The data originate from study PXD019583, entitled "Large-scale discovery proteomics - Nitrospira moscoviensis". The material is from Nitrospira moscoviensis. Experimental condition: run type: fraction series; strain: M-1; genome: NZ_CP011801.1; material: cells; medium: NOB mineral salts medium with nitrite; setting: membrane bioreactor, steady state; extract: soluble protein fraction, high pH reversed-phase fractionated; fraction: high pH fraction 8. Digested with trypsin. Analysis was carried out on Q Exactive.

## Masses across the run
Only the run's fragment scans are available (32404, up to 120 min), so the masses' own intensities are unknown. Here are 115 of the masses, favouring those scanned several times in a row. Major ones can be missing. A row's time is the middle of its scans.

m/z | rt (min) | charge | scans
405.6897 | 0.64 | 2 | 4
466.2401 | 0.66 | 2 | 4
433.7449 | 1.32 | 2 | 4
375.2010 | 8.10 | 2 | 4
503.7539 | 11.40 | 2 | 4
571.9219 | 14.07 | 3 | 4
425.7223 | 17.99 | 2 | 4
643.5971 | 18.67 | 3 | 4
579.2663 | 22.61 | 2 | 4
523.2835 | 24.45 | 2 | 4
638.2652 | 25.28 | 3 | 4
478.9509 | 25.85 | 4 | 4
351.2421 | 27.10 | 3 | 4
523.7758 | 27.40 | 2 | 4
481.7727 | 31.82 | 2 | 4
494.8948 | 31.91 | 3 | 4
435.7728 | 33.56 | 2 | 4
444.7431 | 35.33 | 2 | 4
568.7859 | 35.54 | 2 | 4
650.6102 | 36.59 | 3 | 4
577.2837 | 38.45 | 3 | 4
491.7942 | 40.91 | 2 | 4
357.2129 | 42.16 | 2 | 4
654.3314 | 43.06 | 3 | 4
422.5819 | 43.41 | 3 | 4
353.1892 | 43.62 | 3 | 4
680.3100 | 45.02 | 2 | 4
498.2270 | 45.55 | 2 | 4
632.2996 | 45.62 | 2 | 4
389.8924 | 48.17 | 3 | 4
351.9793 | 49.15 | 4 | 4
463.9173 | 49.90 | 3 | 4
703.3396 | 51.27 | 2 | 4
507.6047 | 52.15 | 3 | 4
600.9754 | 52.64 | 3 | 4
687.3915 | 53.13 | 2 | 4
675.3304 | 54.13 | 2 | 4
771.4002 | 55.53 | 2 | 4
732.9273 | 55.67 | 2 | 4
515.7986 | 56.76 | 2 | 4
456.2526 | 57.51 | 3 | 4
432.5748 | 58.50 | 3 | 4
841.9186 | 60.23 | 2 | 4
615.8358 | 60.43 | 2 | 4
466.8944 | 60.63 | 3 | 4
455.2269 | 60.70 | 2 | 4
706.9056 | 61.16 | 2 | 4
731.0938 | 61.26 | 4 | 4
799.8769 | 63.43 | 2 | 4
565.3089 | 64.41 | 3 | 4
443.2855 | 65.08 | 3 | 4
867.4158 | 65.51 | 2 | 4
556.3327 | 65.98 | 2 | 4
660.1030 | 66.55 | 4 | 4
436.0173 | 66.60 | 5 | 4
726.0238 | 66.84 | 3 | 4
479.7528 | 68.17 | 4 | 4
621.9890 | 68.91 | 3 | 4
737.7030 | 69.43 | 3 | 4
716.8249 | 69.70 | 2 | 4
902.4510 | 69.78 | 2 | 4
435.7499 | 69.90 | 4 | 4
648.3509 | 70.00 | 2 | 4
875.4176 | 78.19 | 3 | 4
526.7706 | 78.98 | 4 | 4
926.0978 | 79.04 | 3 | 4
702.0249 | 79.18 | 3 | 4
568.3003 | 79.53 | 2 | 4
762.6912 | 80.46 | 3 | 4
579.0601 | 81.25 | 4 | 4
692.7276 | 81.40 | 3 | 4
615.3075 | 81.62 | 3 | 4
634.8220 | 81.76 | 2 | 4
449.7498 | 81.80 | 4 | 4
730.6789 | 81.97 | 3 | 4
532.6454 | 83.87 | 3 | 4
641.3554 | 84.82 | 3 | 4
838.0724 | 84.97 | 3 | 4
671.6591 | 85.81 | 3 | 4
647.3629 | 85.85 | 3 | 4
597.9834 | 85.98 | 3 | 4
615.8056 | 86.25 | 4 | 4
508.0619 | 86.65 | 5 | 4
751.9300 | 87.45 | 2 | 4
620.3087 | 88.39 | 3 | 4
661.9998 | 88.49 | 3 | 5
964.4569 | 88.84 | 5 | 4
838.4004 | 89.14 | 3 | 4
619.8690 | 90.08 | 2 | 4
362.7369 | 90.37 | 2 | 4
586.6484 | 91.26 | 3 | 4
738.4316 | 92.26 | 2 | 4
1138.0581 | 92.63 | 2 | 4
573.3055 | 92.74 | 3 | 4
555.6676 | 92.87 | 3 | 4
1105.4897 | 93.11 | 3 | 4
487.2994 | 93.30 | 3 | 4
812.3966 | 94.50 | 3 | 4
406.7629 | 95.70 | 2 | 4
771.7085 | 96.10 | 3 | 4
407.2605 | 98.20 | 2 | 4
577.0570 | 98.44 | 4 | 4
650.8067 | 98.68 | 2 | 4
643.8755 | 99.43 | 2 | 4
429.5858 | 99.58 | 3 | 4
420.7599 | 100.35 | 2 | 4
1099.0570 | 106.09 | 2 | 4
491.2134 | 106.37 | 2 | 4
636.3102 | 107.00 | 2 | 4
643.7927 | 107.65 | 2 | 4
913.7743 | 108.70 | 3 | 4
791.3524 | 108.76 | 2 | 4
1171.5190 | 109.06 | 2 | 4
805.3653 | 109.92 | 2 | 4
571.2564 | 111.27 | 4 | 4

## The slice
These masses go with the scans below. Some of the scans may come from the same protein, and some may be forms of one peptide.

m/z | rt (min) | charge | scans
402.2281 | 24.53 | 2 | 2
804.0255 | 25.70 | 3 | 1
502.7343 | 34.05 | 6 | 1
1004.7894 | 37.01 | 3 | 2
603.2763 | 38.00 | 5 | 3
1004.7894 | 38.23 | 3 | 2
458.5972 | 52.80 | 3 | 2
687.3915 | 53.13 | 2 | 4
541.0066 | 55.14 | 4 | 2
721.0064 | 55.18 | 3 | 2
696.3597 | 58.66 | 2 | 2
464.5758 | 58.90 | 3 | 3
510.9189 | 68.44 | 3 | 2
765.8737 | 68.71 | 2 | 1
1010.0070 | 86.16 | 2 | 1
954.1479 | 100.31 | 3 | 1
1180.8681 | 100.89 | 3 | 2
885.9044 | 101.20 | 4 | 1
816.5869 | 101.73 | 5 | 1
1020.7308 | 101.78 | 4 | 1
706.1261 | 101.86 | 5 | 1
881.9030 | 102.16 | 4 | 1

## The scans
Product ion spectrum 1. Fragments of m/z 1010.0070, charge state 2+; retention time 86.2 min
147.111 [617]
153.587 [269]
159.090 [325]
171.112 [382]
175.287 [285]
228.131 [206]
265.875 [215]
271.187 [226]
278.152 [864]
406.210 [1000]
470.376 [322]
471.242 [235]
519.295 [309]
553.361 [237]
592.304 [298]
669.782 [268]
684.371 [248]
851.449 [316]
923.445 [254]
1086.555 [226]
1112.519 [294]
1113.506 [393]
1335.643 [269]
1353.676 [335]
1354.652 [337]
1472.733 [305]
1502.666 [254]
Interpreted peaks: 147.111 = y1, 159.090 = imm W, 171.112 = int(LG), 278.152 = y2, 406.210 = y4, 519.295 = y5, 684.371 = b5, 851.449 = y16^2, 1112.519 = b9, 1335.643 = y13, 1353.676 = b12
Interpretation: WMPLRPESDGALFLGAMK
Confidence: fairly confident

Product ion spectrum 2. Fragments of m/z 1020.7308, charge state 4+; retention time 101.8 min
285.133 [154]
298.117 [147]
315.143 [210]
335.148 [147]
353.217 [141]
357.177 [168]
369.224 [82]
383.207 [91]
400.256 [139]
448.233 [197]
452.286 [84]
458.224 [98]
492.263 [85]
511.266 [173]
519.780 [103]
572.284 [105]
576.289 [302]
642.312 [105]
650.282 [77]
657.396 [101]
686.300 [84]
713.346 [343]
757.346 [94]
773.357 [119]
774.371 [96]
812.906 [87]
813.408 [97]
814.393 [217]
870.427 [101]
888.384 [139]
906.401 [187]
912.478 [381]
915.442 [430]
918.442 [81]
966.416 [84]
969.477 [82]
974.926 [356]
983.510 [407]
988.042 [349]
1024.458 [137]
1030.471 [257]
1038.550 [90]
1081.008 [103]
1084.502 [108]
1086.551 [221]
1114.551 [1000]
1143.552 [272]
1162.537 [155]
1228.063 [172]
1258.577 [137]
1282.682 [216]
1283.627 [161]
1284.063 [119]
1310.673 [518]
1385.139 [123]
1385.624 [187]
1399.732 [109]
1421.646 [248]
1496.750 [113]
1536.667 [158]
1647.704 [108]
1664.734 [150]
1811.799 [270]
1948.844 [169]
Interpreted peaks: 285.133 = int(HF), 315.143 = int(WQ), 335.148 = y2, 357.177 = y5^2, 383.207 = int(PVW), 448.233 = y3, 458.224 = y7^2, 492.263 = b9^2, 511.266 = int(PVWQ), 572.284 = y9^2, 576.289 = y4, 650.282 = y15^3, 713.346 = y5, 812.906 = b14^2, 813.408 = b14^2 iso1, 814.393 = y6, 906.401 = y14^2, 912.478 = b8, 915.442 = y7, 966.416 = y15-NH3^2, 974.926 = y15^2, 983.510 = b9, 1024.458 = y16^2, 1030.471 = y8, 1081.008 = y17^2, 1086.551 = a10, 1114.551 = b10, 1143.552 = y9, 1162.537 = y18^2, 1228.063 = y19^2, 1258.577 = y10, 1282.682 = a12, 1310.673 = b12, 1385.139 = y21^2, 1421.646 = y11, 1496.750 = b13, 1536.667 = y12, 1647.704 = y13-NH3, 1664.734 = y13, 1811.799 = y14, 1948.844 = y15
Interpretation: LLN[Deamidated]GREIDAMPVWQMYLVHFQDYDLDTTHQIC[Carbamidomethyl]R via the M+1 peak
Confidence: fairly confident

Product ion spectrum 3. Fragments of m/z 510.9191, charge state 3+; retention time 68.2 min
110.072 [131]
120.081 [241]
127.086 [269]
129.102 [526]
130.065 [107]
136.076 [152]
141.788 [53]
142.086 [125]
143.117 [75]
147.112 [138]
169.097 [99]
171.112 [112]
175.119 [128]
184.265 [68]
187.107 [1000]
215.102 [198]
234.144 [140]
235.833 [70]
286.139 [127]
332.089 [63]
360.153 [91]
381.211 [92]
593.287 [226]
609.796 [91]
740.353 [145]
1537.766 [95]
Interpreted peaks: 120.081 = imm F, 129.102 = y1-H2O, 136.076 = imm Y, 143.117 = int(VA-CO), 147.112 = y1, 171.112 = int(VA), 187.107 = a2, 215.102 = b2, 234.144 = y2, 286.139 = int(VAD), 360.153 = int(FPD), 381.211 = y3, 593.287 = y5, 740.353 = y6
Interpretation: DVVADYKFPDFSK
Confidence: confident

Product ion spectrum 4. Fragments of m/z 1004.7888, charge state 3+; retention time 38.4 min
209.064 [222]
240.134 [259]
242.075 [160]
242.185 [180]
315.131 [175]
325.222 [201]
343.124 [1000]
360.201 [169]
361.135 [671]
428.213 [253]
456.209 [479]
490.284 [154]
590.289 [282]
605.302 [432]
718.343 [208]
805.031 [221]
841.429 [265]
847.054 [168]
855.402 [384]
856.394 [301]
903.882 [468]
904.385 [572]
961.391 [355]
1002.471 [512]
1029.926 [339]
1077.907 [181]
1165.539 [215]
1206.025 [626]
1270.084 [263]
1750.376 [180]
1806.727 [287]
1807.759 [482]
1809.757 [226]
Interpreted peaks: 240.134 = int(PAA), 242.075 = b3-H2O, 242.185 = int(IK), 315.131 = int(ENA), 343.124 = b4-H2O, 360.201 = y3, 361.135 = b4, 428.213 = y7^2, 456.209 = b5-H2O, 590.289 = y5, 605.302 = int(PAAIHN[Deamidated]), 718.343 = y6, 841.429 = b9, 855.402 = y7, 903.882 = y15^2, 904.385 = y15^2 iso1, 961.391 = y16^2, 1002.471 = y8, 1029.926 = y17^2, 1165.539 = y9, 1206.025 = y21^2, 1270.084 = y22^2, 1806.727 = y15
Interpretation: DSGTIKPAAIHN[Deamidated]GEGTC[Carbamidomethyl]HYFHQTENAR
Confidence: confident

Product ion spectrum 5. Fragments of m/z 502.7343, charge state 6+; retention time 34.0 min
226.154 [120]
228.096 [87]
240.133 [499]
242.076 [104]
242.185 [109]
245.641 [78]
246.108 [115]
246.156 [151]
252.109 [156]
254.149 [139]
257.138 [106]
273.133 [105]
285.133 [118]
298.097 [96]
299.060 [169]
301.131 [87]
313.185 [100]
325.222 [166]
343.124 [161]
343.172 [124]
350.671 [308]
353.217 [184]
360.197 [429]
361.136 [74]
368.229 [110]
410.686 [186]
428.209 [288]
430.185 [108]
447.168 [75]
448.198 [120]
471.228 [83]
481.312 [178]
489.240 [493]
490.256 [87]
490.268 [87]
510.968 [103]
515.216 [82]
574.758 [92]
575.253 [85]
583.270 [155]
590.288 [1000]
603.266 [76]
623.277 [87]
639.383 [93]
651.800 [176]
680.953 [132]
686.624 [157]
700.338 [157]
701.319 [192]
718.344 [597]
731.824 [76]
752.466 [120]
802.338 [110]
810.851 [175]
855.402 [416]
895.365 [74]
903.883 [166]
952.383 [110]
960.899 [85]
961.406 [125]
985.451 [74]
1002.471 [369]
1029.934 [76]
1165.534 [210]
Relative to scan 4, the neutral mass is about 0.98 Da lighter. Recurring here: scan 4's y3, y5, y6, y7, y7^2, y8, y9 and y15^2. Moved by the same mass, divided by the ion's charge: scan 4's y16^2 to 960.899.
Interpreted peaks: 226.154 = int(KP), 228.096 = int(SGT-H2O), 240.133 = int(PAA), 242.076 = b3-H2O, 242.185 = int(IK), 246.108 = int(SGT), 246.156 = y2, 252.109 = int(HN), 257.138 = int(FH-CO), 273.133 = int(HY-CO), 285.133 = int(FH), 298.097 = int(C[Carbamidomethyl]H), 301.131 = int(HY), 343.124 = b4-H2O, 343.172 = y3-NH3, 350.671 = y6-H2O^2, 353.217 = int(PAAI), 360.197 = y3, 361.136 = b4, 368.229 = int(KPAA), 428.209 = y7^2, 448.198 = int(HYF), 471.228 = y4-H2O, 489.240 = y4, 574.758 = y9-NH3^2, 583.270 = y9^2, 590.288 = y5, 651.800 = y10^2, 686.624 = y17^3, 700.338 = y6-H2O, 701.319 = y6-NH3, 718.344 = y6, 731.824 = y11^2, 802.338 = y13-NH3^2, 810.851 = y13^2, 855.402 = y7, 895.365 = y15-NH3^2, 903.883 = y15^2, 952.383 = y16-NH3^2, 960.899 = y16^2, 961.406 = y16^2 iso1, 985.451 = y8-NH3, 1002.471 = y8, 1165.534 = y9
Interpretation: DSGTIKPAAIHNGEGTC[Carbamidomethyl]HYFHQTENAR
Confidence: confident

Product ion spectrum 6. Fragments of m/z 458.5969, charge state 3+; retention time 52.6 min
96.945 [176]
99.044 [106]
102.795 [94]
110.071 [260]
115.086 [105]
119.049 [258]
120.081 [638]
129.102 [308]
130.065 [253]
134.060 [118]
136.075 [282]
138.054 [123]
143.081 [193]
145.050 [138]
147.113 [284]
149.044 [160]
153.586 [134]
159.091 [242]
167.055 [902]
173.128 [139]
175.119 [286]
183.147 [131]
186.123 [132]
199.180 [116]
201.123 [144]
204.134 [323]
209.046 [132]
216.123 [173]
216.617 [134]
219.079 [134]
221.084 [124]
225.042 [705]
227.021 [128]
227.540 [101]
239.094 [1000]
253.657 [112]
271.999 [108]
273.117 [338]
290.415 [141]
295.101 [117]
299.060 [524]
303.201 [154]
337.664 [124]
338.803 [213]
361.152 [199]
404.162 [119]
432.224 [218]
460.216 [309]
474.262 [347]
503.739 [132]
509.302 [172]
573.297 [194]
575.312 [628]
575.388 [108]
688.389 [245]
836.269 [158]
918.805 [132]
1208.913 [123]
Interpreted peaks: 115.086 = a2, 129.102 = y1-H2O, 143.081 = b2, 147.113 = y1, 186.123 = a3, 204.134 = y2, 273.117 = int(TGN), 303.201 = y3, 361.152 = b4, 432.224 = a5, 460.216 = b5, 474.262 = y5, 509.302 = b6-CH4SO, 573.297 = b6, 575.312 = y6, 688.389 = y7
Interpretation: AAAM[Oxidation]VLIITGNVGK
Confidence: confident

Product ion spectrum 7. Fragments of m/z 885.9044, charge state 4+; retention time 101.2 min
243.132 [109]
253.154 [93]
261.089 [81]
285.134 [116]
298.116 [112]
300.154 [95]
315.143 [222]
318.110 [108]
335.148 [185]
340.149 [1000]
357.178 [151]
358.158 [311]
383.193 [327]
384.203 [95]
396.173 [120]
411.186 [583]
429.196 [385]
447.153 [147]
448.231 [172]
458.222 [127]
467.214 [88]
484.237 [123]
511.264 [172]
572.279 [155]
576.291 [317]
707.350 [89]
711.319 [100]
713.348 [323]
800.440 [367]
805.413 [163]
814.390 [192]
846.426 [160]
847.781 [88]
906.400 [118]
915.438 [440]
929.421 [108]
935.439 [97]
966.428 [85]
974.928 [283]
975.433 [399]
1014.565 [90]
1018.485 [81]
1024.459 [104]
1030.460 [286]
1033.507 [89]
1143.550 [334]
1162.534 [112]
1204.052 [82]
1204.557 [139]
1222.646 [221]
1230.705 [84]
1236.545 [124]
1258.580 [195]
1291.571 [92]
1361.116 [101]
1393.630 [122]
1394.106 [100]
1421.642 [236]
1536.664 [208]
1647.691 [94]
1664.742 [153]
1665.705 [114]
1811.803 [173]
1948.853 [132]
Interpreted peaks: 243.132 = b2, 285.134 = int(HF), 300.154 = int(IDA), 315.143 = int(WQ), 318.110 = int(DAM), 335.148 = y2, 340.149 = b3-H2O, 357.178 = y5^2, 358.158 = b3, 384.203 = int(VHF), 411.186 = b4-H2O, 429.196 = b4, 448.231 = y3, 458.222 = y7^2, 511.264 = int(PVWQ), 572.279 = y9^2, 576.291 = y4, 711.319 = y11^2, 713.348 = y5, 814.390 = y6, 906.400 = y14^2, 915.438 = y7, 966.428 = y15-NH3^2, 974.928 = y15^2, 975.433 = y15^2 iso1, 1024.459 = y16^2, 1030.460 = y8, 1143.550 = y9, 1162.534 = y18^2, 1258.580 = y10, 1291.571 = y20-NH3^2, 1421.642 = y11, 1536.664 = y12, 1647.691 = y13-NH3, 1664.742 = y13, 1811.803 = y14, 1948.853 = y15
Interpretation: EIDAMPVWQM[Oxidation]YLVHFQDYDLDTTHQIC[Carbamidomethyl]R
Confidence: fairly confident
Competing matches: EIDAM[Oxidation]PVWQMYLVHFQDYDLDTTHQIC[Carbamidomethyl]R [doubtful]
Too few site-determining ions to place the modification firmly.

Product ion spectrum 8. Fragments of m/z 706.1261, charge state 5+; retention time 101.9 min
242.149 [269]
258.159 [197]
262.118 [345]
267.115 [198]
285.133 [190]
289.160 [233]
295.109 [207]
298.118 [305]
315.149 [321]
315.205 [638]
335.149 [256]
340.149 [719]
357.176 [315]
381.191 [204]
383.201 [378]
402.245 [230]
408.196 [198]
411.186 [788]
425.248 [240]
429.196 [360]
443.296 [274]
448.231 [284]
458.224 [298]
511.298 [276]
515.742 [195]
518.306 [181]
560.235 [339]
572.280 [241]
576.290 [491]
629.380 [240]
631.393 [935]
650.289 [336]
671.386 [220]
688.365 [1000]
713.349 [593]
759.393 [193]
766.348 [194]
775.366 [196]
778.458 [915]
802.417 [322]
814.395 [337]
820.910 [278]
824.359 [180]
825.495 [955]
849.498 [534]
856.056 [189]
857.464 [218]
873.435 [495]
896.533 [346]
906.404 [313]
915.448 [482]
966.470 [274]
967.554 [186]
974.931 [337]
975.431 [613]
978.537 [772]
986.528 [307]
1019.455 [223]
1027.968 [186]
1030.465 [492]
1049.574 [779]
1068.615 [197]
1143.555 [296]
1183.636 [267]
Interpreted peaks: 335.149 = y2, 340.149 = b3-H2O, 357.176 = y5^2, 408.196 = int(MYL), 411.186 = b4-H2O, 429.196 = b4, 448.231 = y3, 458.224 = y7^2, 515.742 = y8^2, 560.235 = b5, 572.280 = y9^2, 576.290 = y4, 650.289 = y15^3, 713.349 = y5, 775.366 = y18^3, 814.395 = y6, 824.359 = y13-NH3^2, 906.404 = y14^2, 915.448 = y7, 974.931 = y15^2, 975.431 = y15^2 iso1, 1030.465 = y8, 1143.555 = y9
Interpretation: EIDAMPVWQMYLVHFQDYDLDTTHQIC[Carbamidomethyl]R via the M+2 peak
Confidence: fairly confident

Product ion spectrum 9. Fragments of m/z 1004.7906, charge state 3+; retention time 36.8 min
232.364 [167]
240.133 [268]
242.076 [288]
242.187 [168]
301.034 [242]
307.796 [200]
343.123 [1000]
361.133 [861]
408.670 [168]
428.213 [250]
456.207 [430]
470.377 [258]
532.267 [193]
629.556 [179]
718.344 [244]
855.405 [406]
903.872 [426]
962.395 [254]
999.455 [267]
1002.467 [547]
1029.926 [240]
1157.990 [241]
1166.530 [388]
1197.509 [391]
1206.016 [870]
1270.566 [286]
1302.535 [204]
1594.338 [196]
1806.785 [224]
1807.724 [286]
Interpreted peaks: 240.133 = int(PAA), 242.076 = b3-H2O, 242.187 = int(IK), 343.123 = b4-H2O, 361.133 = b4, 428.213 = y7^2, 456.207 = b5-H2O, 718.344 = y6, 855.405 = y7, 903.872 = y15^2, 1002.467 = y8, 1029.926 = y17^2, 1197.509 = y21-NH3^2, 1206.016 = y21^2, 1806.785 = y15
Interpretation: DSGTIKPAAIHN[Deamidated]GEGTC[Carbamidomethyl]HYFHQTENAR
Confidence: tentative

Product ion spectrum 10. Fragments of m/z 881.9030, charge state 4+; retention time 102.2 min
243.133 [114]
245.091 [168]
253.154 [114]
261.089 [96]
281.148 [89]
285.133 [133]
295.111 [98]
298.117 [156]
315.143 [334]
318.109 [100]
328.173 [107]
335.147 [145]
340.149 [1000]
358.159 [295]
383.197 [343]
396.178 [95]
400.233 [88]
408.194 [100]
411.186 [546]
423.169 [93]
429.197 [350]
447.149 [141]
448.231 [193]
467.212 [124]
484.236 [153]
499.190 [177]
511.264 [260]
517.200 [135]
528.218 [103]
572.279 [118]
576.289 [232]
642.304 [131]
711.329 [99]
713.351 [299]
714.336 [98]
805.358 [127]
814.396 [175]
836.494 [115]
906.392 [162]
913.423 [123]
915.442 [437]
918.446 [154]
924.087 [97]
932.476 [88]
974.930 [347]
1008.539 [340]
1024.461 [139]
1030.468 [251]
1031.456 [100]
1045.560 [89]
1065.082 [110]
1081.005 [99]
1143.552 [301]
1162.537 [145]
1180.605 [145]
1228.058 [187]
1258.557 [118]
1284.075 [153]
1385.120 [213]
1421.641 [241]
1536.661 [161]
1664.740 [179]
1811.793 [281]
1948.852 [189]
Against scan 7, the neutral mass is about 16.01 Da lighter. The peaks in common include scan 7's y12, y13, y14, y14^2, y15, y15^2, y16^2 and y18^2.
Interpreted peaks: 243.133 = b2, 285.133 = int(HF), 295.111 = int(MY), 315.143 = int(WQ), 318.109 = int(DAM), 335.147 = y2, 340.149 = b3-H2O, 358.159 = b3, 408.194 = int(MYL), 411.186 = b4-H2O, 423.169 = int(QMY), 429.197 = b4, 448.231 = y3, 511.264 = int(PVWQ), 528.218 = int(HFQD), 572.279 = y9^2, 576.289 = y4, 642.304 = int(PVWQM), 711.329 = y11^2, 713.351 = y5, 814.396 = y6, 906.392 = y14^2, 915.442 = y7, 974.930 = y15^2, 1024.461 = y16^2, 1030.468 = y8, 1081.005 = y17^2, 1143.552 = y9, 1162.537 = y18^2, 1228.058 = y19^2, 1385.120 = y21^2, 1421.641 = y11, 1536.661 = y12, 1664.740 = y13, 1811.793 = y14, 1948.852 = y15
Interpretation: EIDAMPVWQMYLVHFQDYDLDTTHQIC[Carbamidomethyl]R
Confidence: confident

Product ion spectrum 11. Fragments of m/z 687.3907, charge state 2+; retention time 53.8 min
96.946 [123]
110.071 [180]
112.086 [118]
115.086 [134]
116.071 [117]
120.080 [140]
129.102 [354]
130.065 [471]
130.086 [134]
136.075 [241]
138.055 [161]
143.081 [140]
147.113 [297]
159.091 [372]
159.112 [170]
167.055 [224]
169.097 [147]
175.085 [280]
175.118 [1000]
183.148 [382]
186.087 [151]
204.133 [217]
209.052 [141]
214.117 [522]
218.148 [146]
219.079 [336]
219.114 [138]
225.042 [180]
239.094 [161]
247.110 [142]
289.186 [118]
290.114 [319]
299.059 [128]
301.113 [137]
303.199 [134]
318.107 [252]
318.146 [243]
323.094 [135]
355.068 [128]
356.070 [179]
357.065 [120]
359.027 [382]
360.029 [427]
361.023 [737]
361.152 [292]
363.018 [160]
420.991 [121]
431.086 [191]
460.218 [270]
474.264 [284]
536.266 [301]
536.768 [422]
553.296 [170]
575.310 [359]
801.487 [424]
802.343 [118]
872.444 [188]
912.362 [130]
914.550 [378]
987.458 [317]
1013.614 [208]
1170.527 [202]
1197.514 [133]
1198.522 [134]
Same neutral mass as scan 6, at another charge. The peaks in common include scan 6's b2, b4, b5, y1, y2, y3, y5 and y6.
Interpreted peaks: 115.086 = a2, 129.102 = y1-H2O, 130.086 = y1-NH3, 143.081 = b2, 147.113 = y1, 204.133 = y2, 214.117 = b3, 290.114 = int(AAM[Oxidation]), 303.199 = y3, 318.146 = int(AM[Oxidation]V), 361.152 = b4, 460.218 = b5, 474.264 = y5, 575.310 = y6, 801.487 = y8, 914.550 = y9, 1013.614 = y10
Interpretation: AAAM[Oxidation]VLIITGNVGK
Confidence: confident

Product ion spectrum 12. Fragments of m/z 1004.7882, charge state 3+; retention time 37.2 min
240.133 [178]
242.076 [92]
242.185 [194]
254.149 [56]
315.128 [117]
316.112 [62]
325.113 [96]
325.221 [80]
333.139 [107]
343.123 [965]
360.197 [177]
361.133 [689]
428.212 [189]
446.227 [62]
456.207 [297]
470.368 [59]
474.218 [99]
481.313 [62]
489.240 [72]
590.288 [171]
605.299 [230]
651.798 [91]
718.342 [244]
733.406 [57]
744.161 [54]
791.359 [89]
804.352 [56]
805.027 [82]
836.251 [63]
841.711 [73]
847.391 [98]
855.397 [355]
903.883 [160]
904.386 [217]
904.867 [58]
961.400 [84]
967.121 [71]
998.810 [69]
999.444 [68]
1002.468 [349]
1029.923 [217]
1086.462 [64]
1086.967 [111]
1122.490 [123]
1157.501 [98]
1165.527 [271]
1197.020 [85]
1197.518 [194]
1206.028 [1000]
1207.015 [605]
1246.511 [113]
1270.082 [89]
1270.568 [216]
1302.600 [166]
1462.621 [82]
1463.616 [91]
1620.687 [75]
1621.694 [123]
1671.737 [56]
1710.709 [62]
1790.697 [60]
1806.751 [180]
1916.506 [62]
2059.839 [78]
The same precursor as scan 4. The peaks in common include scan 4's y8, y9, y15, y15^2, y16^2, y17^2, y21^2 and y22^2.
Interpreted peaks: 240.133 = int(PAA), 242.076 = b3-H2O, 242.185 = int(IK), 315.128 = int(ENA), 333.139 = a4, 343.123 = b4-H2O, 360.197 = y3, 361.133 = b4, 456.207 = b5-H2O, 474.218 = b5, 489.240 = y4, 590.288 = y5, 605.299 = int(PAAIHN[Deamidated]), 651.798 = y10^2, 718.342 = y6, 855.397 = y7, 903.883 = y15^2, 904.386 = y15^2 iso1, 961.400 = y16^2, 1002.468 = y8, 1029.923 = y17^2, 1086.462 = y18^2, 1086.967 = y18^2 iso1, 1157.501 = y20^2, 1165.527 = y9, 1197.020 = y21-H2O^2, 1197.518 = y21-NH3^2, 1206.028 = y21^2, 1270.082 = y22^2, 1302.600 = y10, 1462.621 = y11, 1463.616 = y11 iso1, 1620.687 = y13, 1621.694 = y13 iso1, 1806.751 = y15
Interpretation: DSGTIKPAAIHN[Deamidated]GEGTC[Carbamidomethyl]HYFHQTENAR
Confidence: confident

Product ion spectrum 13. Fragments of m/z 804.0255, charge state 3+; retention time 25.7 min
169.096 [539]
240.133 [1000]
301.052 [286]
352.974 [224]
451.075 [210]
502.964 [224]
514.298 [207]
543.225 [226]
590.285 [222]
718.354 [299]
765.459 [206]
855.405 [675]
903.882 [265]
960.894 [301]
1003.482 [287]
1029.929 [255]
Against scan 5, the neutral mass is about 601.31 Da lighter. The peaks in common include that scan's y5, y6, y7, y15^2 and y16^2.
Interpreted peaks: 169.096 = b2, 240.133 = b3, 590.285 = y5, 718.354 = y6, 855.405 = y7, 903.882 = y15^2, 960.894 = y16^2
Interpretation: PAAIHNGEGTC[Carbamidomethyl]HYFHQTENAR
Confidence: fairly confident

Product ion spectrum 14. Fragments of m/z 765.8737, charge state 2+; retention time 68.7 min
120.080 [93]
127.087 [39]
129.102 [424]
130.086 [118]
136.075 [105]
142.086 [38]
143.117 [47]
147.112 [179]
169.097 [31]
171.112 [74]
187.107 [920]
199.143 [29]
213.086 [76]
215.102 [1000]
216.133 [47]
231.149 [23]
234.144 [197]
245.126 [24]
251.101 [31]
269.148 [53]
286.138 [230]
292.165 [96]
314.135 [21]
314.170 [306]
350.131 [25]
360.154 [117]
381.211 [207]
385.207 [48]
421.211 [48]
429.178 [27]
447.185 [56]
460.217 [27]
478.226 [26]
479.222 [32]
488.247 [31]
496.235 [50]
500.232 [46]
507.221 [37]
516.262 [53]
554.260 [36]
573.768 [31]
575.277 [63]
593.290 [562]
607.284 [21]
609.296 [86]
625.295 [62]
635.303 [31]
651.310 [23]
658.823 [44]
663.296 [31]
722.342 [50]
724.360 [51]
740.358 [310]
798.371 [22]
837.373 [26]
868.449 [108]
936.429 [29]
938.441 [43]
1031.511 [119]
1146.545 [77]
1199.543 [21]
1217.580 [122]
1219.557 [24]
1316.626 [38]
Same neutral mass as scan 3, in a different charge state and at about the same time. Shared peaks include scan 3's b2, y1, y2, y3, y5 and y6.
Interpreted peaks: 120.080 = imm F, 129.102 = y1-H2O, 130.086 = y1-NH3, 136.075 = imm Y, 143.117 = int(VA-CO), 147.112 = y1, 171.112 = int(VA), 187.107 = a2, 199.143 = int(VV), 213.086 = int(PD), 215.102 = b2, 216.133 = y2-H2O, 234.144 = y2, 245.126 = int(FP), 286.138 = int(VAD), 292.165 = int(YK), 314.170 = b3, 350.131 = int(ADY), 360.154 = int(FPD), 381.211 = y3, 385.207 = b4, 447.185 = int(PDFS), 478.226 = y4-H2O, 488.247 = int(KFPD), 496.235 = y4, 500.232 = b5, 507.221 = int(FPDF), 516.262 = y8^2, 554.260 = int(DYKF), 575.277 = y5-H2O, 593.290 = y5, 609.296 = y10^2, 635.303 = a6, 658.823 = y11^2, 663.296 = b6, 722.342 = y6-H2O, 740.358 = y6, 868.449 = y7, 1031.511 = y8, 1146.545 = y9, 1217.580 = y10
Interpretation: DVVADYKFPDFSK
Confidence: confident

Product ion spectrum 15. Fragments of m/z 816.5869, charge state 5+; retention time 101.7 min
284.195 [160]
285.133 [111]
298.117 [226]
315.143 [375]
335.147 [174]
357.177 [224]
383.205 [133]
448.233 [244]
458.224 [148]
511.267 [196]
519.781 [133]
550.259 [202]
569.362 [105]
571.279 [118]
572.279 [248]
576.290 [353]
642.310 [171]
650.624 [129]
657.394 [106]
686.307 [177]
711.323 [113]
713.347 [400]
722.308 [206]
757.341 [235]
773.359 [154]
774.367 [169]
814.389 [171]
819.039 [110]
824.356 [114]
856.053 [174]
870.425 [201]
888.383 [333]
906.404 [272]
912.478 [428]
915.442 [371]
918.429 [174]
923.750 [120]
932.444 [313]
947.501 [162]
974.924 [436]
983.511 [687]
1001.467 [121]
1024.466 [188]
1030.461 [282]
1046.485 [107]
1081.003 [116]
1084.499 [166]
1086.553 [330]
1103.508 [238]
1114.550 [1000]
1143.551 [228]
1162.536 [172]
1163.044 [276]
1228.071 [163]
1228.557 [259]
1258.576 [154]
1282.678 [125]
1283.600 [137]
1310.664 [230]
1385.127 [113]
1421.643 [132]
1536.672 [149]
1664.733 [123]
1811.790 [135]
Relative to scan 10, the neutral mass is about 554.32 Da heavier. The peaks in common include scan 10's y13, y14, y14^2, y15^2, y16^2, y17^2, y18^2 and y21^2. Shifted by that mass: scan 10's b3 to 912.478 (b8 here), b4 to 983.511 (b9 here).
Interpreted peaks: 285.133 = int(HF), 315.143 = int(WQ), 335.147 = y2, 357.177 = y5^2, 383.205 = int(PVW), 448.233 = y3, 458.224 = y7^2, 511.267 = int(PVWQ), 572.279 = y9^2, 576.290 = y4, 711.323 = y11^2, 713.347 = y5, 814.389 = y6, 819.039 = y19^3, 824.356 = y13-NH3^2, 906.404 = y14^2, 912.478 = b8, 915.442 = y7, 923.750 = y21^3, 974.924 = y15^2, 983.511 = b9, 1024.466 = y16^2, 1030.461 = y8, 1081.003 = y17^2, 1086.553 = a10, 1114.550 = b10, 1143.551 = y9, 1162.536 = y18^2, 1163.044 = y18^2 iso1, 1258.576 = y10, 1282.678 = a12, 1310.664 = b12, 1385.127 = y21^2, 1421.643 = y11, 1536.672 = y12, 1664.733 = y13, 1811.790 = y14
Interpretation: LLN[Deamidated]GREIDAMPVWQMYLVHFQDYDLDTTHQIC[Carbamidomethyl]R
Confidence: fairly confident

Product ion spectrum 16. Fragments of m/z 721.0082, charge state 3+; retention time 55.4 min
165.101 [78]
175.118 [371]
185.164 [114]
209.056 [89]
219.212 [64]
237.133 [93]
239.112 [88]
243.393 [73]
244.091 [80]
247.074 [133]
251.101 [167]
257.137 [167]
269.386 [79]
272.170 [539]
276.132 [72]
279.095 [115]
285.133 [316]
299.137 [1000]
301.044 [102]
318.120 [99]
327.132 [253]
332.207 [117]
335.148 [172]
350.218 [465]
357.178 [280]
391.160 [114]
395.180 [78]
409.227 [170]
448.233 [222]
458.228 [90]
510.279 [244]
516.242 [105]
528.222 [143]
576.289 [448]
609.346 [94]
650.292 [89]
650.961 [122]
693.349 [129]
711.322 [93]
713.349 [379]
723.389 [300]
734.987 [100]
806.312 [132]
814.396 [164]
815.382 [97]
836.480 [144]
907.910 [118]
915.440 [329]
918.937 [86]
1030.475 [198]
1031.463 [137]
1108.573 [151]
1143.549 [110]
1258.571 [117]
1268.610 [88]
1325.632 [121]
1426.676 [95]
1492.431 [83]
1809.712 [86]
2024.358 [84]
Relative to scan 10, the neutral mass is about 1363.58 Da lighter. The peaks in common include scan 10's y3, y4, y5, y6, y7, y8, y9 and y11^2.
Interpreted peaks: 175.118 = y1, 185.164 = a2, 318.120 = y2-NH3, 332.207 = b3-H2O, 335.148 = y2, 350.218 = b3, 357.178 = y5^2, 391.160 = int(FQD), 448.233 = y3, 458.228 = y7^2, 528.222 = int(HFQD), 576.289 = y4, 650.292 = y15^3, 711.322 = y11^2, 713.349 = y5, 814.396 = y6, 915.440 = y7, 1030.475 = y8, 1143.549 = y9, 1258.571 = y10
Interpretation: LVHFQDYDLDTTHQIC[Carbamidomethyl]R
Confidence: confident

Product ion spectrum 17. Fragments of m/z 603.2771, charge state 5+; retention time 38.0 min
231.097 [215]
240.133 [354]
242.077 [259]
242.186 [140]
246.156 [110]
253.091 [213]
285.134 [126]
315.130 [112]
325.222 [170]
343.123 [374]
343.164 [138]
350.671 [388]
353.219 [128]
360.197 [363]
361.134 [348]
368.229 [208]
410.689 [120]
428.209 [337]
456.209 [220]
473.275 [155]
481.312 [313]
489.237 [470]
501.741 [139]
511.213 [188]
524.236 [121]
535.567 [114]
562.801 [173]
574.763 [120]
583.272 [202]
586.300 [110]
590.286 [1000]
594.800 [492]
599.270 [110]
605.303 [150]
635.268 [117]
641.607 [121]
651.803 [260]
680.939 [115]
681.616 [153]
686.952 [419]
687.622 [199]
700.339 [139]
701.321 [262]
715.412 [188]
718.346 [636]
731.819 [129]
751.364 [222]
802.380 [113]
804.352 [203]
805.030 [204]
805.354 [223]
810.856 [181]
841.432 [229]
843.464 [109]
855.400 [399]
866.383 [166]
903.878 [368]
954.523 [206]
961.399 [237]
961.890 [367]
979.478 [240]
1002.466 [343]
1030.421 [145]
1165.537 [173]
Same neutral mass as scan 4, at another charge and at about the same time. The peaks in common include scan 4's y5, y6, y7, y7^2, y8, y9, y15^2 and y16^2.
Interpreted peaks: 231.097 = int(TE), 240.133 = int(PAA), 242.077 = b3-H2O, 242.186 = int(IK), 246.156 = y2, 253.091 = int(HN[Deamidated]), 285.134 = int(FH), 315.130 = int(ENA), 343.123 = b4-H2O, 350.671 = y6-H2O^2, 353.219 = int(PAAI), 360.197 = y3, 361.134 = b4, 368.229 = int(KPAA), 428.209 = y7^2, 456.209 = b5-H2O, 489.237 = y4, 501.741 = y8^2, 574.763 = y9-NH3^2, 583.272 = y9^2, 590.286 = y5, 594.800 = b12-H2O^2, 605.303 = int(PAAIHN[Deamidated]), 651.803 = y10^2, 686.952 = y17^3, 700.339 = y6-H2O, 701.321 = y6-NH3, 718.346 = y6, 731.819 = y11^2, 804.352 = y21^3, 810.856 = y13^2, 841.432 = b9, 855.400 = y7, 866.383 = y14-H2O^2, 903.878 = y15^2, 954.523 = b10, 961.399 = y16^2, 1002.466 = y8, 1165.537 = y9
Interpretation: DSGTIKPAAIHN[Deamidated]GEGTC[Carbamidomethyl]HYFHQTENAR
Confidence: confident

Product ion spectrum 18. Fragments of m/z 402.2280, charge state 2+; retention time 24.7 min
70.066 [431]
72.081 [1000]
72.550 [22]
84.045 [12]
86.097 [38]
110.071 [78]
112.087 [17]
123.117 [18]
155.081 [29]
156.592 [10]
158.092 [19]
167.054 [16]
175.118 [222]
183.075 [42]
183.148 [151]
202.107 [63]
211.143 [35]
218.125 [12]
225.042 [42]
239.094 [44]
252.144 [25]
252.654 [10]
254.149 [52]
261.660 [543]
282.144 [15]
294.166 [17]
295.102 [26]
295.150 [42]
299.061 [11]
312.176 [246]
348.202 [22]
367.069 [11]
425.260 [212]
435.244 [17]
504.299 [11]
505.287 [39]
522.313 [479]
Interpreted peaks: 70.066 = imm P, 72.081 = imm V, 84.045 = a1, 86.097 = imm L/I, 110.071 = imm H, 112.087 = imm R-NH3, 155.081 = a2, 158.092 = y1-NH3, 175.118 = y1, 183.075 = b2, 183.148 = int(PL-CO), 211.143 = int(PL), 254.149 = a3, 261.660 = y4^2, 282.144 = b3, 294.166 = y2-H2O, 295.150 = y2-NH3, 312.176 = y2, 348.202 = int(PLH), 425.260 = y3, 504.299 = y4-H2O, 505.287 = y4-NH3, 522.313 = y4
Interpretation: [Gln->pyro-Glu]-QAVPLHR
Confidence: confident

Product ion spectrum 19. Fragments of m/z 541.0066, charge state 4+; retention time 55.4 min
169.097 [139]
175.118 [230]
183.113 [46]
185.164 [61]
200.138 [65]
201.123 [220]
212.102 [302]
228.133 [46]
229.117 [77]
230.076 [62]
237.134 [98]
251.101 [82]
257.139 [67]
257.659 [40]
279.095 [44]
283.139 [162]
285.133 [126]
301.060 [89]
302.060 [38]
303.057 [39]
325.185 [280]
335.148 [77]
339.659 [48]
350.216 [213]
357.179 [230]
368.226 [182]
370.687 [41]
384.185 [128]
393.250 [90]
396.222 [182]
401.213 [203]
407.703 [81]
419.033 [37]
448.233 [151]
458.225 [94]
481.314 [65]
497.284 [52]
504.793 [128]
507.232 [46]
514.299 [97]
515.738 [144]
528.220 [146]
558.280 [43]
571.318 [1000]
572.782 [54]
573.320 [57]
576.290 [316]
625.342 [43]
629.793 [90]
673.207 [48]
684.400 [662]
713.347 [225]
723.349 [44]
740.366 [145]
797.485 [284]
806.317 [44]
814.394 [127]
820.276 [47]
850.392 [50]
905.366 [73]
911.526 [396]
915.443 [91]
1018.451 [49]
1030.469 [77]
Same neutral mass as scan 16, at another charge and at about the same time. Shared peaks include that scan's y3, y4, y5, y5^2, y6, y7, y7^2 and y8.
Interpreted peaks: 175.118 = y1, 185.164 = a2, 335.148 = y2, 350.216 = b3, 357.179 = y5^2, 370.687 = b6^2, 407.703 = y6^2, 448.233 = y3, 458.225 = y7^2, 497.284 = b4, 515.738 = y8^2, 528.220 = int(HFQD), 558.280 = y4-H2O, 576.290 = y4, 625.342 = b5, 629.793 = y10^2, 713.347 = y5, 723.349 = b6-NH3, 740.366 = b6, 814.394 = y6, 915.443 = y7, 1018.451 = b8, 1030.469 = y8
Interpretation: LVHFQDYDLDTTHQIC[Carbamidomethyl]R
Confidence: confident

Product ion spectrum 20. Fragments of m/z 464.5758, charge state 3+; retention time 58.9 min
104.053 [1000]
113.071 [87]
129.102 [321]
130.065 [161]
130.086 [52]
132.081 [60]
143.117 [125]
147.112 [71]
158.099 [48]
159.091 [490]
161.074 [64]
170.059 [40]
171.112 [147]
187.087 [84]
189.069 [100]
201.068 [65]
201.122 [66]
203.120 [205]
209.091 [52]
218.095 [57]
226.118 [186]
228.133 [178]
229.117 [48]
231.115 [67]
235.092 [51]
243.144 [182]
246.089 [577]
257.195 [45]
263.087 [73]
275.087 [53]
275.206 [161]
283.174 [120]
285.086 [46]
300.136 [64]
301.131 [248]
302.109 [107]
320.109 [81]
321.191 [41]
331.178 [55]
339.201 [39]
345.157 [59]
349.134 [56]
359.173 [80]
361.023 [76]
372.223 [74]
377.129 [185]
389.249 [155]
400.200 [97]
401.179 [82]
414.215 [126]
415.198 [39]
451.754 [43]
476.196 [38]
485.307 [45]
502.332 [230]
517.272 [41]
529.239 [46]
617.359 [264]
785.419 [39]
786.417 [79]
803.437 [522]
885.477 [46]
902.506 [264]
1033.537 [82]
Interpreted peaks: 104.053 = imm M, 129.102 = y1-H2O, 130.086 = y1-NH3, 143.117 = a2, 147.112 = y1, 159.091 = imm W, 161.074 = int(GM-CO), 171.112 = b2, 189.069 = int(GM), 201.122 = int(DL-CO), 203.120 = int(MV-CO), 228.133 = b3, 229.117 = int(DL), 231.115 = int(MV), 235.092 = int(MM-CO), 243.144 = int(NK), 246.089 = int(GGM), 257.195 = y2-H2O, 263.087 = int(MM), 275.206 = y2, 302.109 = int(WD), 320.109 = int(GMM), 331.178 = a4, 359.173 = b4, 372.223 = y3-NH3, 377.129 = int(GGMM), 389.249 = y3, 401.179 = int(VWD), 415.198 = int(WDL), 451.754 = y7^2, 485.307 = y4-NH3, 502.332 = y4, 517.272 = y8^2, 529.239 = int(WDLN), 617.359 = y5, 785.419 = y6-H2O, 786.417 = y6-NH3, 803.437 = y6, 885.477 = y7-NH3, 902.506 = y7, 1033.537 = y8
Interpretation: LGGMMVWDLNKK
Confidence: confident

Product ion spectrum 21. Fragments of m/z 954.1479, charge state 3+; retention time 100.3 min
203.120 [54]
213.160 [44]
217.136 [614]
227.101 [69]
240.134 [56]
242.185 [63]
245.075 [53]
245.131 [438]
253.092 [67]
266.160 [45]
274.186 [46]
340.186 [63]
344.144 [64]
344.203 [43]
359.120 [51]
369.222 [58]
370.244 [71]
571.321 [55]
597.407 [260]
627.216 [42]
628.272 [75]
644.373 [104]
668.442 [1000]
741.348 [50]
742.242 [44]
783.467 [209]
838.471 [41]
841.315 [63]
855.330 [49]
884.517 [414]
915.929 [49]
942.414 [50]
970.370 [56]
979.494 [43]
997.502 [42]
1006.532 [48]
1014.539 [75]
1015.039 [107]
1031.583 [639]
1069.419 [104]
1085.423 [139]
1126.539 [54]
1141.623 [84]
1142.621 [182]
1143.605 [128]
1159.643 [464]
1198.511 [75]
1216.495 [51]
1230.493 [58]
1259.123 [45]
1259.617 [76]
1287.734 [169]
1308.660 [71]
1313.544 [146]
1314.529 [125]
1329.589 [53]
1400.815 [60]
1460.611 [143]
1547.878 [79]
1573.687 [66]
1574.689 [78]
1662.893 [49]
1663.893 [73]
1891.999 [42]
Interpreted peaks: 213.160 = int(LV), 217.136 = a2, 242.185 = int(LK), 245.075 = int(DE), 245.131 = b2, 253.092 = int(HD), 274.186 = y2, 344.144 = int(VDE), 344.203 = b3, 359.120 = int(DEN), 370.244 = y3-NH3, 571.321 = y10-H2O^2, 597.407 = y5, 644.373 = y11^2, 668.442 = y6, 783.467 = y7, 884.517 = y8, 1014.539 = y17^2, 1015.039 = y17^2 iso1, 1031.583 = y9, 1085.423 = b9, 1141.623 = y10-H2O, 1142.621 = y10-NH3, 1159.643 = y10, 1198.511 = b10, 1259.123 = y21^2, 1259.617 = y21^2 iso1, 1287.734 = y11, 1308.660 = y22^2, 1313.544 = b11, 1400.815 = y12, 1460.611 = b12, 1547.878 = y13, 1573.687 = b13, 1574.689 = b13 iso1, 1662.893 = y14, 1663.893 = y14 iso1
Interpretation: IMVDENMHDIDFLKQFTDAPILVR
Confidence: confident

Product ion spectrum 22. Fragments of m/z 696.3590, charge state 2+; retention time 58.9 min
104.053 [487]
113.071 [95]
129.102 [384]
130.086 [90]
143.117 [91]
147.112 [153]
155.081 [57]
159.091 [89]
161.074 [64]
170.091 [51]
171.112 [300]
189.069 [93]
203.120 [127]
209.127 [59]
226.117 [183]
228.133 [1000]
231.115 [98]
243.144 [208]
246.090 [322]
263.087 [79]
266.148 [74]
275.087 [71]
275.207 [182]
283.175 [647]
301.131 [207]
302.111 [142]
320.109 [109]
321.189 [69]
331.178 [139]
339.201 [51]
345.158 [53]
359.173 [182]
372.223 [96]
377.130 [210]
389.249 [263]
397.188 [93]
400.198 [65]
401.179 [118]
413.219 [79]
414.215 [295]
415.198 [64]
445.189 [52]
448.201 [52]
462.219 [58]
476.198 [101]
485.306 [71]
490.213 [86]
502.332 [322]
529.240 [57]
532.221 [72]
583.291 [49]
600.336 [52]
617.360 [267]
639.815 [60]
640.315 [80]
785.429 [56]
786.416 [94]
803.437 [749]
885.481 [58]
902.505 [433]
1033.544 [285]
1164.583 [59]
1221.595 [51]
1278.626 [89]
Same neutral mass as scan 20, in a different charge state and at about the same time. Recurring here: scan 20's y1, y2, y3, y4, y5, y6, y7 and y8.
Interpreted peaks: 104.053 = imm M, 129.102 = y1-H2O, 130.086 = y1-NH3, 143.117 = a2, 147.112 = y1, 159.091 = imm W, 161.074 = int(GM-CO), 171.112 = b2, 189.069 = int(GM), 203.120 = int(MV-CO), 228.133 = b3, 231.115 = int(MV), 243.144 = int(NK), 246.090 = int(GGM), 263.087 = int(MM), 275.207 = y2, 302.111 = int(WD), 320.109 = int(GMM), 331.178 = a4, 359.173 = b4, 372.223 = y3-NH3, 377.130 = int(GGMM), 389.249 = y3, 401.179 = int(VWD), 415.198 = int(WDL), 462.219 = a5, 485.306 = y4-NH3, 490.213 = b5, 502.332 = y4, 529.240 = int(WDLN), 532.221 = int(MVWD), 600.336 = y5-NH3, 617.360 = y5, 639.815 = y11^2, 640.315 = y11^2 iso1, 785.429 = y6-H2O, 786.416 = y6-NH3, 803.437 = y6, 885.481 = y7-NH3, 902.505 = y7, 1033.544 = y8, 1164.583 = y9, 1221.595 = y10, 1278.626 = y11
Interpretation: LGGMMVWDLNKK
Confidence: confident

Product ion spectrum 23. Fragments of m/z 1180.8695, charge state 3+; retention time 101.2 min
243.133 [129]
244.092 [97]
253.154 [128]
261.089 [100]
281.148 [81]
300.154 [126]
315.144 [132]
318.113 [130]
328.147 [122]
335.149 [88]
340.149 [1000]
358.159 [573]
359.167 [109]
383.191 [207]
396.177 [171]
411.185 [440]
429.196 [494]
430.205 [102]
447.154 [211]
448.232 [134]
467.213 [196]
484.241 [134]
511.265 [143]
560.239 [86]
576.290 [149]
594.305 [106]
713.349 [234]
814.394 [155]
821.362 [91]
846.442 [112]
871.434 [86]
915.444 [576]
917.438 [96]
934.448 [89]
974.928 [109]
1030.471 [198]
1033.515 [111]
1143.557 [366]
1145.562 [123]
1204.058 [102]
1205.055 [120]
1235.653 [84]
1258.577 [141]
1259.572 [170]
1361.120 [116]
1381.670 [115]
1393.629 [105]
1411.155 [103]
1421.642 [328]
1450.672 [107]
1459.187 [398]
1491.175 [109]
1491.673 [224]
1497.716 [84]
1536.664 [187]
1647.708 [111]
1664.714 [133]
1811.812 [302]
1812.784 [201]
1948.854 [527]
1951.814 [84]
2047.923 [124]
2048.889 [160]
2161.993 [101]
Same neutral mass as scan 7, at another charge and at about the same time. Recurring here: that scan's y9, y10, y11, y12, y13, y14, y15 and y15^2.
Interpreted peaks: 243.133 = b2, 244.092 = int(QD), 300.154 = int(IDA), 315.144 = int(WQ), 318.113 = int(DAM), 335.149 = y2, 340.149 = b3-H2O, 358.159 = b3, 411.185 = b4-H2O, 429.196 = b4, 448.232 = y3, 511.265 = int(PVWQ), 560.239 = b5, 576.290 = y4, 713.349 = y5, 814.394 = y6, 821.362 = int(PVWQM[Oxidation]Y), 915.444 = y7, 974.928 = y15^2, 1030.471 = y8, 1143.557 = y9, 1258.577 = y10, 1259.572 = y10 iso1, 1421.642 = y11, 1459.187 = y23-CH4SO^2, 1491.175 = y23^2, 1491.673 = y23^2 iso1, 1536.664 = y12, 1647.708 = y13-NH3, 1664.714 = y13, 1811.812 = y14, 1948.854 = y15, 2047.923 = y16
Interpretation: EIDAMPVWQM[Oxidation]YLVHFQDYDLDTTHQIC[Carbamidomethyl]R
Confidence: confident

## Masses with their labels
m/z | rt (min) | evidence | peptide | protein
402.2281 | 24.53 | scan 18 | [Gln->pyro-Glu]-QAVPLHR | Putative Nitrite oxidoreductase, alpha subunit (A0A0K2GJY5)
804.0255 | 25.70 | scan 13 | PAAIHNGEGTC[Carbamidomethyl]HYFHQTENAR | Putative Nitrite oxidoreductase, alpha subunit (A0A0K2GJY5)
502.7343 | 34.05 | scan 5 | DSGTIKPAAIHNGEGTC[Carbamidomethyl]HYFHQTENAR | Putative Nitrite oxidoreductase, alpha subunit (A0A0K2GJY5)
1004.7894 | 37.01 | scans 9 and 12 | DSGTIKPAAIHN[Deamidated]GEGTC[Carbamidomethyl]HYFHQTENAR | Putative Nitrite oxidoreductase, alpha subunit (A0A0K2GJY5)
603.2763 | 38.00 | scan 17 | DSGTIKPAAIHN[Deamidated]GEGTC[Carbamidomethyl]HYFHQTENAR | Putative Nitrite oxidoreductase, alpha subunit (A0A0K2GJY5)
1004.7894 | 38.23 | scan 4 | DSGTIKPAAIHN[Deamidated]GEGTC[Carbamidomethyl]HYFHQTENAR | Putative Nitrite oxidoreductase, alpha subunit (A0A0K2GJY5)
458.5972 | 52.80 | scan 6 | AAAM[Oxidation]VLIITGNVGK | Putative Nitrite oxidoreductase, alpha subunit (A0A0K2GJY5)
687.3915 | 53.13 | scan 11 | AAAM[Oxidation]VLIITGNVGK | Putative Nitrite oxidoreductase, alpha subunit (A0A0K2GJY5)
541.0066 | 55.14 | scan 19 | LVHFQDYDLDTTHQIC[Carbamidomethyl]R | Putative Nitrite oxidoreductase, alpha subunit (A0A0K2GJY5)
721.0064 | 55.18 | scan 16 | LVHFQDYDLDTTHQIC[Carbamidomethyl]R | Putative Nitrite oxidoreductase, alpha subunit (A0A0K2GJY5)
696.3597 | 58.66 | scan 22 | LGGMMVWDLNKK | Putative Nitrite oxidoreductase, alpha subunit (A0A0K2GJY5)
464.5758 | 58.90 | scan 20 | LGGMMVWDLNKK | Putative Nitrite oxidoreductase, alpha subunit (A0A0K2GJY5)
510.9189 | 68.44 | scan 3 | DVVADYKFPDFSK | Putative Nitrite oxidoreductase, alpha subunit (A0A0K2GJY5)
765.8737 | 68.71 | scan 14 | DVVADYKFPDFSK | Putative Nitrite oxidoreductase, alpha subunit (A0A0K2GJY5)
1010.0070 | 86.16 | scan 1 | WMPLRPESDGALFLGAMK | Putative Nitrite oxidoreductase, alpha subunit (A0A0K2GJY5)
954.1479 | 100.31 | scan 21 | IMVDENMHDIDFLKQFTDAPILVR | Putative Nitrite oxidoreductase, alpha subunit (A0A0K2GJY5)
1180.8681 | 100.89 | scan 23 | EIDAMPVWQM[Oxidation]YLVHFQDYDLDTTHQIC[Carbamidomethyl]R | Putative Nitrite oxidoreductase, alpha subunit (A0A0K2GJY5)
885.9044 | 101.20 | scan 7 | EIDAMPVWQM[Oxidation]YLVHFQDYDLDTTHQIC[Carbamidomethyl]R (site uncertain) | Putative Nitrite oxidoreductase, alpha subunit (A0A0K2GJY5)
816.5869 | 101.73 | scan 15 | LLN[Deamidated]GREIDAMPVWQMYLVHFQDYDLDTTHQIC[Carbamidomethyl]R | Putative Nitrite oxidoreductase, alpha subunit (A0A0K2GJY5)
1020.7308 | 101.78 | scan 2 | LLN[Deamidated]GREIDAMPVWQMYLVHFQDYDLDTTHQIC[Carbamidomethyl]R via the M+1 peak | Putative Nitrite oxidoreductase, alpha subunit (A0A0K2GJY5)
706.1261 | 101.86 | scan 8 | EIDAMPVWQMYLVHFQDYDLDTTHQIC[Carbamidomethyl]R via the M+2 peak | Putative Nitrite oxidoreductase, alpha subunit (A0A0K2GJY5)
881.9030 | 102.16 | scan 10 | EIDAMPVWQMYLVHFQDYDLDTTHQIC[Carbamidomethyl]R | Putative Nitrite oxidoreductase, alpha subunit (A0A0K2GJY5)

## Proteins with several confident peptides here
- Scans 1, 2, 3, 4, 5, 6, 7, 8, 10, 11, 12, 13, 14, 15, 16, 17, 18, 19, 20, 21, 22 and 23: 11 peptides of Putative Nitrite oxidoreductase, alpha subunit (NITMOv2_4538, A0A0K2GJY5). These scans cover residues 348-389, 400-412, 429-447, 471-503 and 515-555 of its 1145 residues. Scan 9 may belong here too.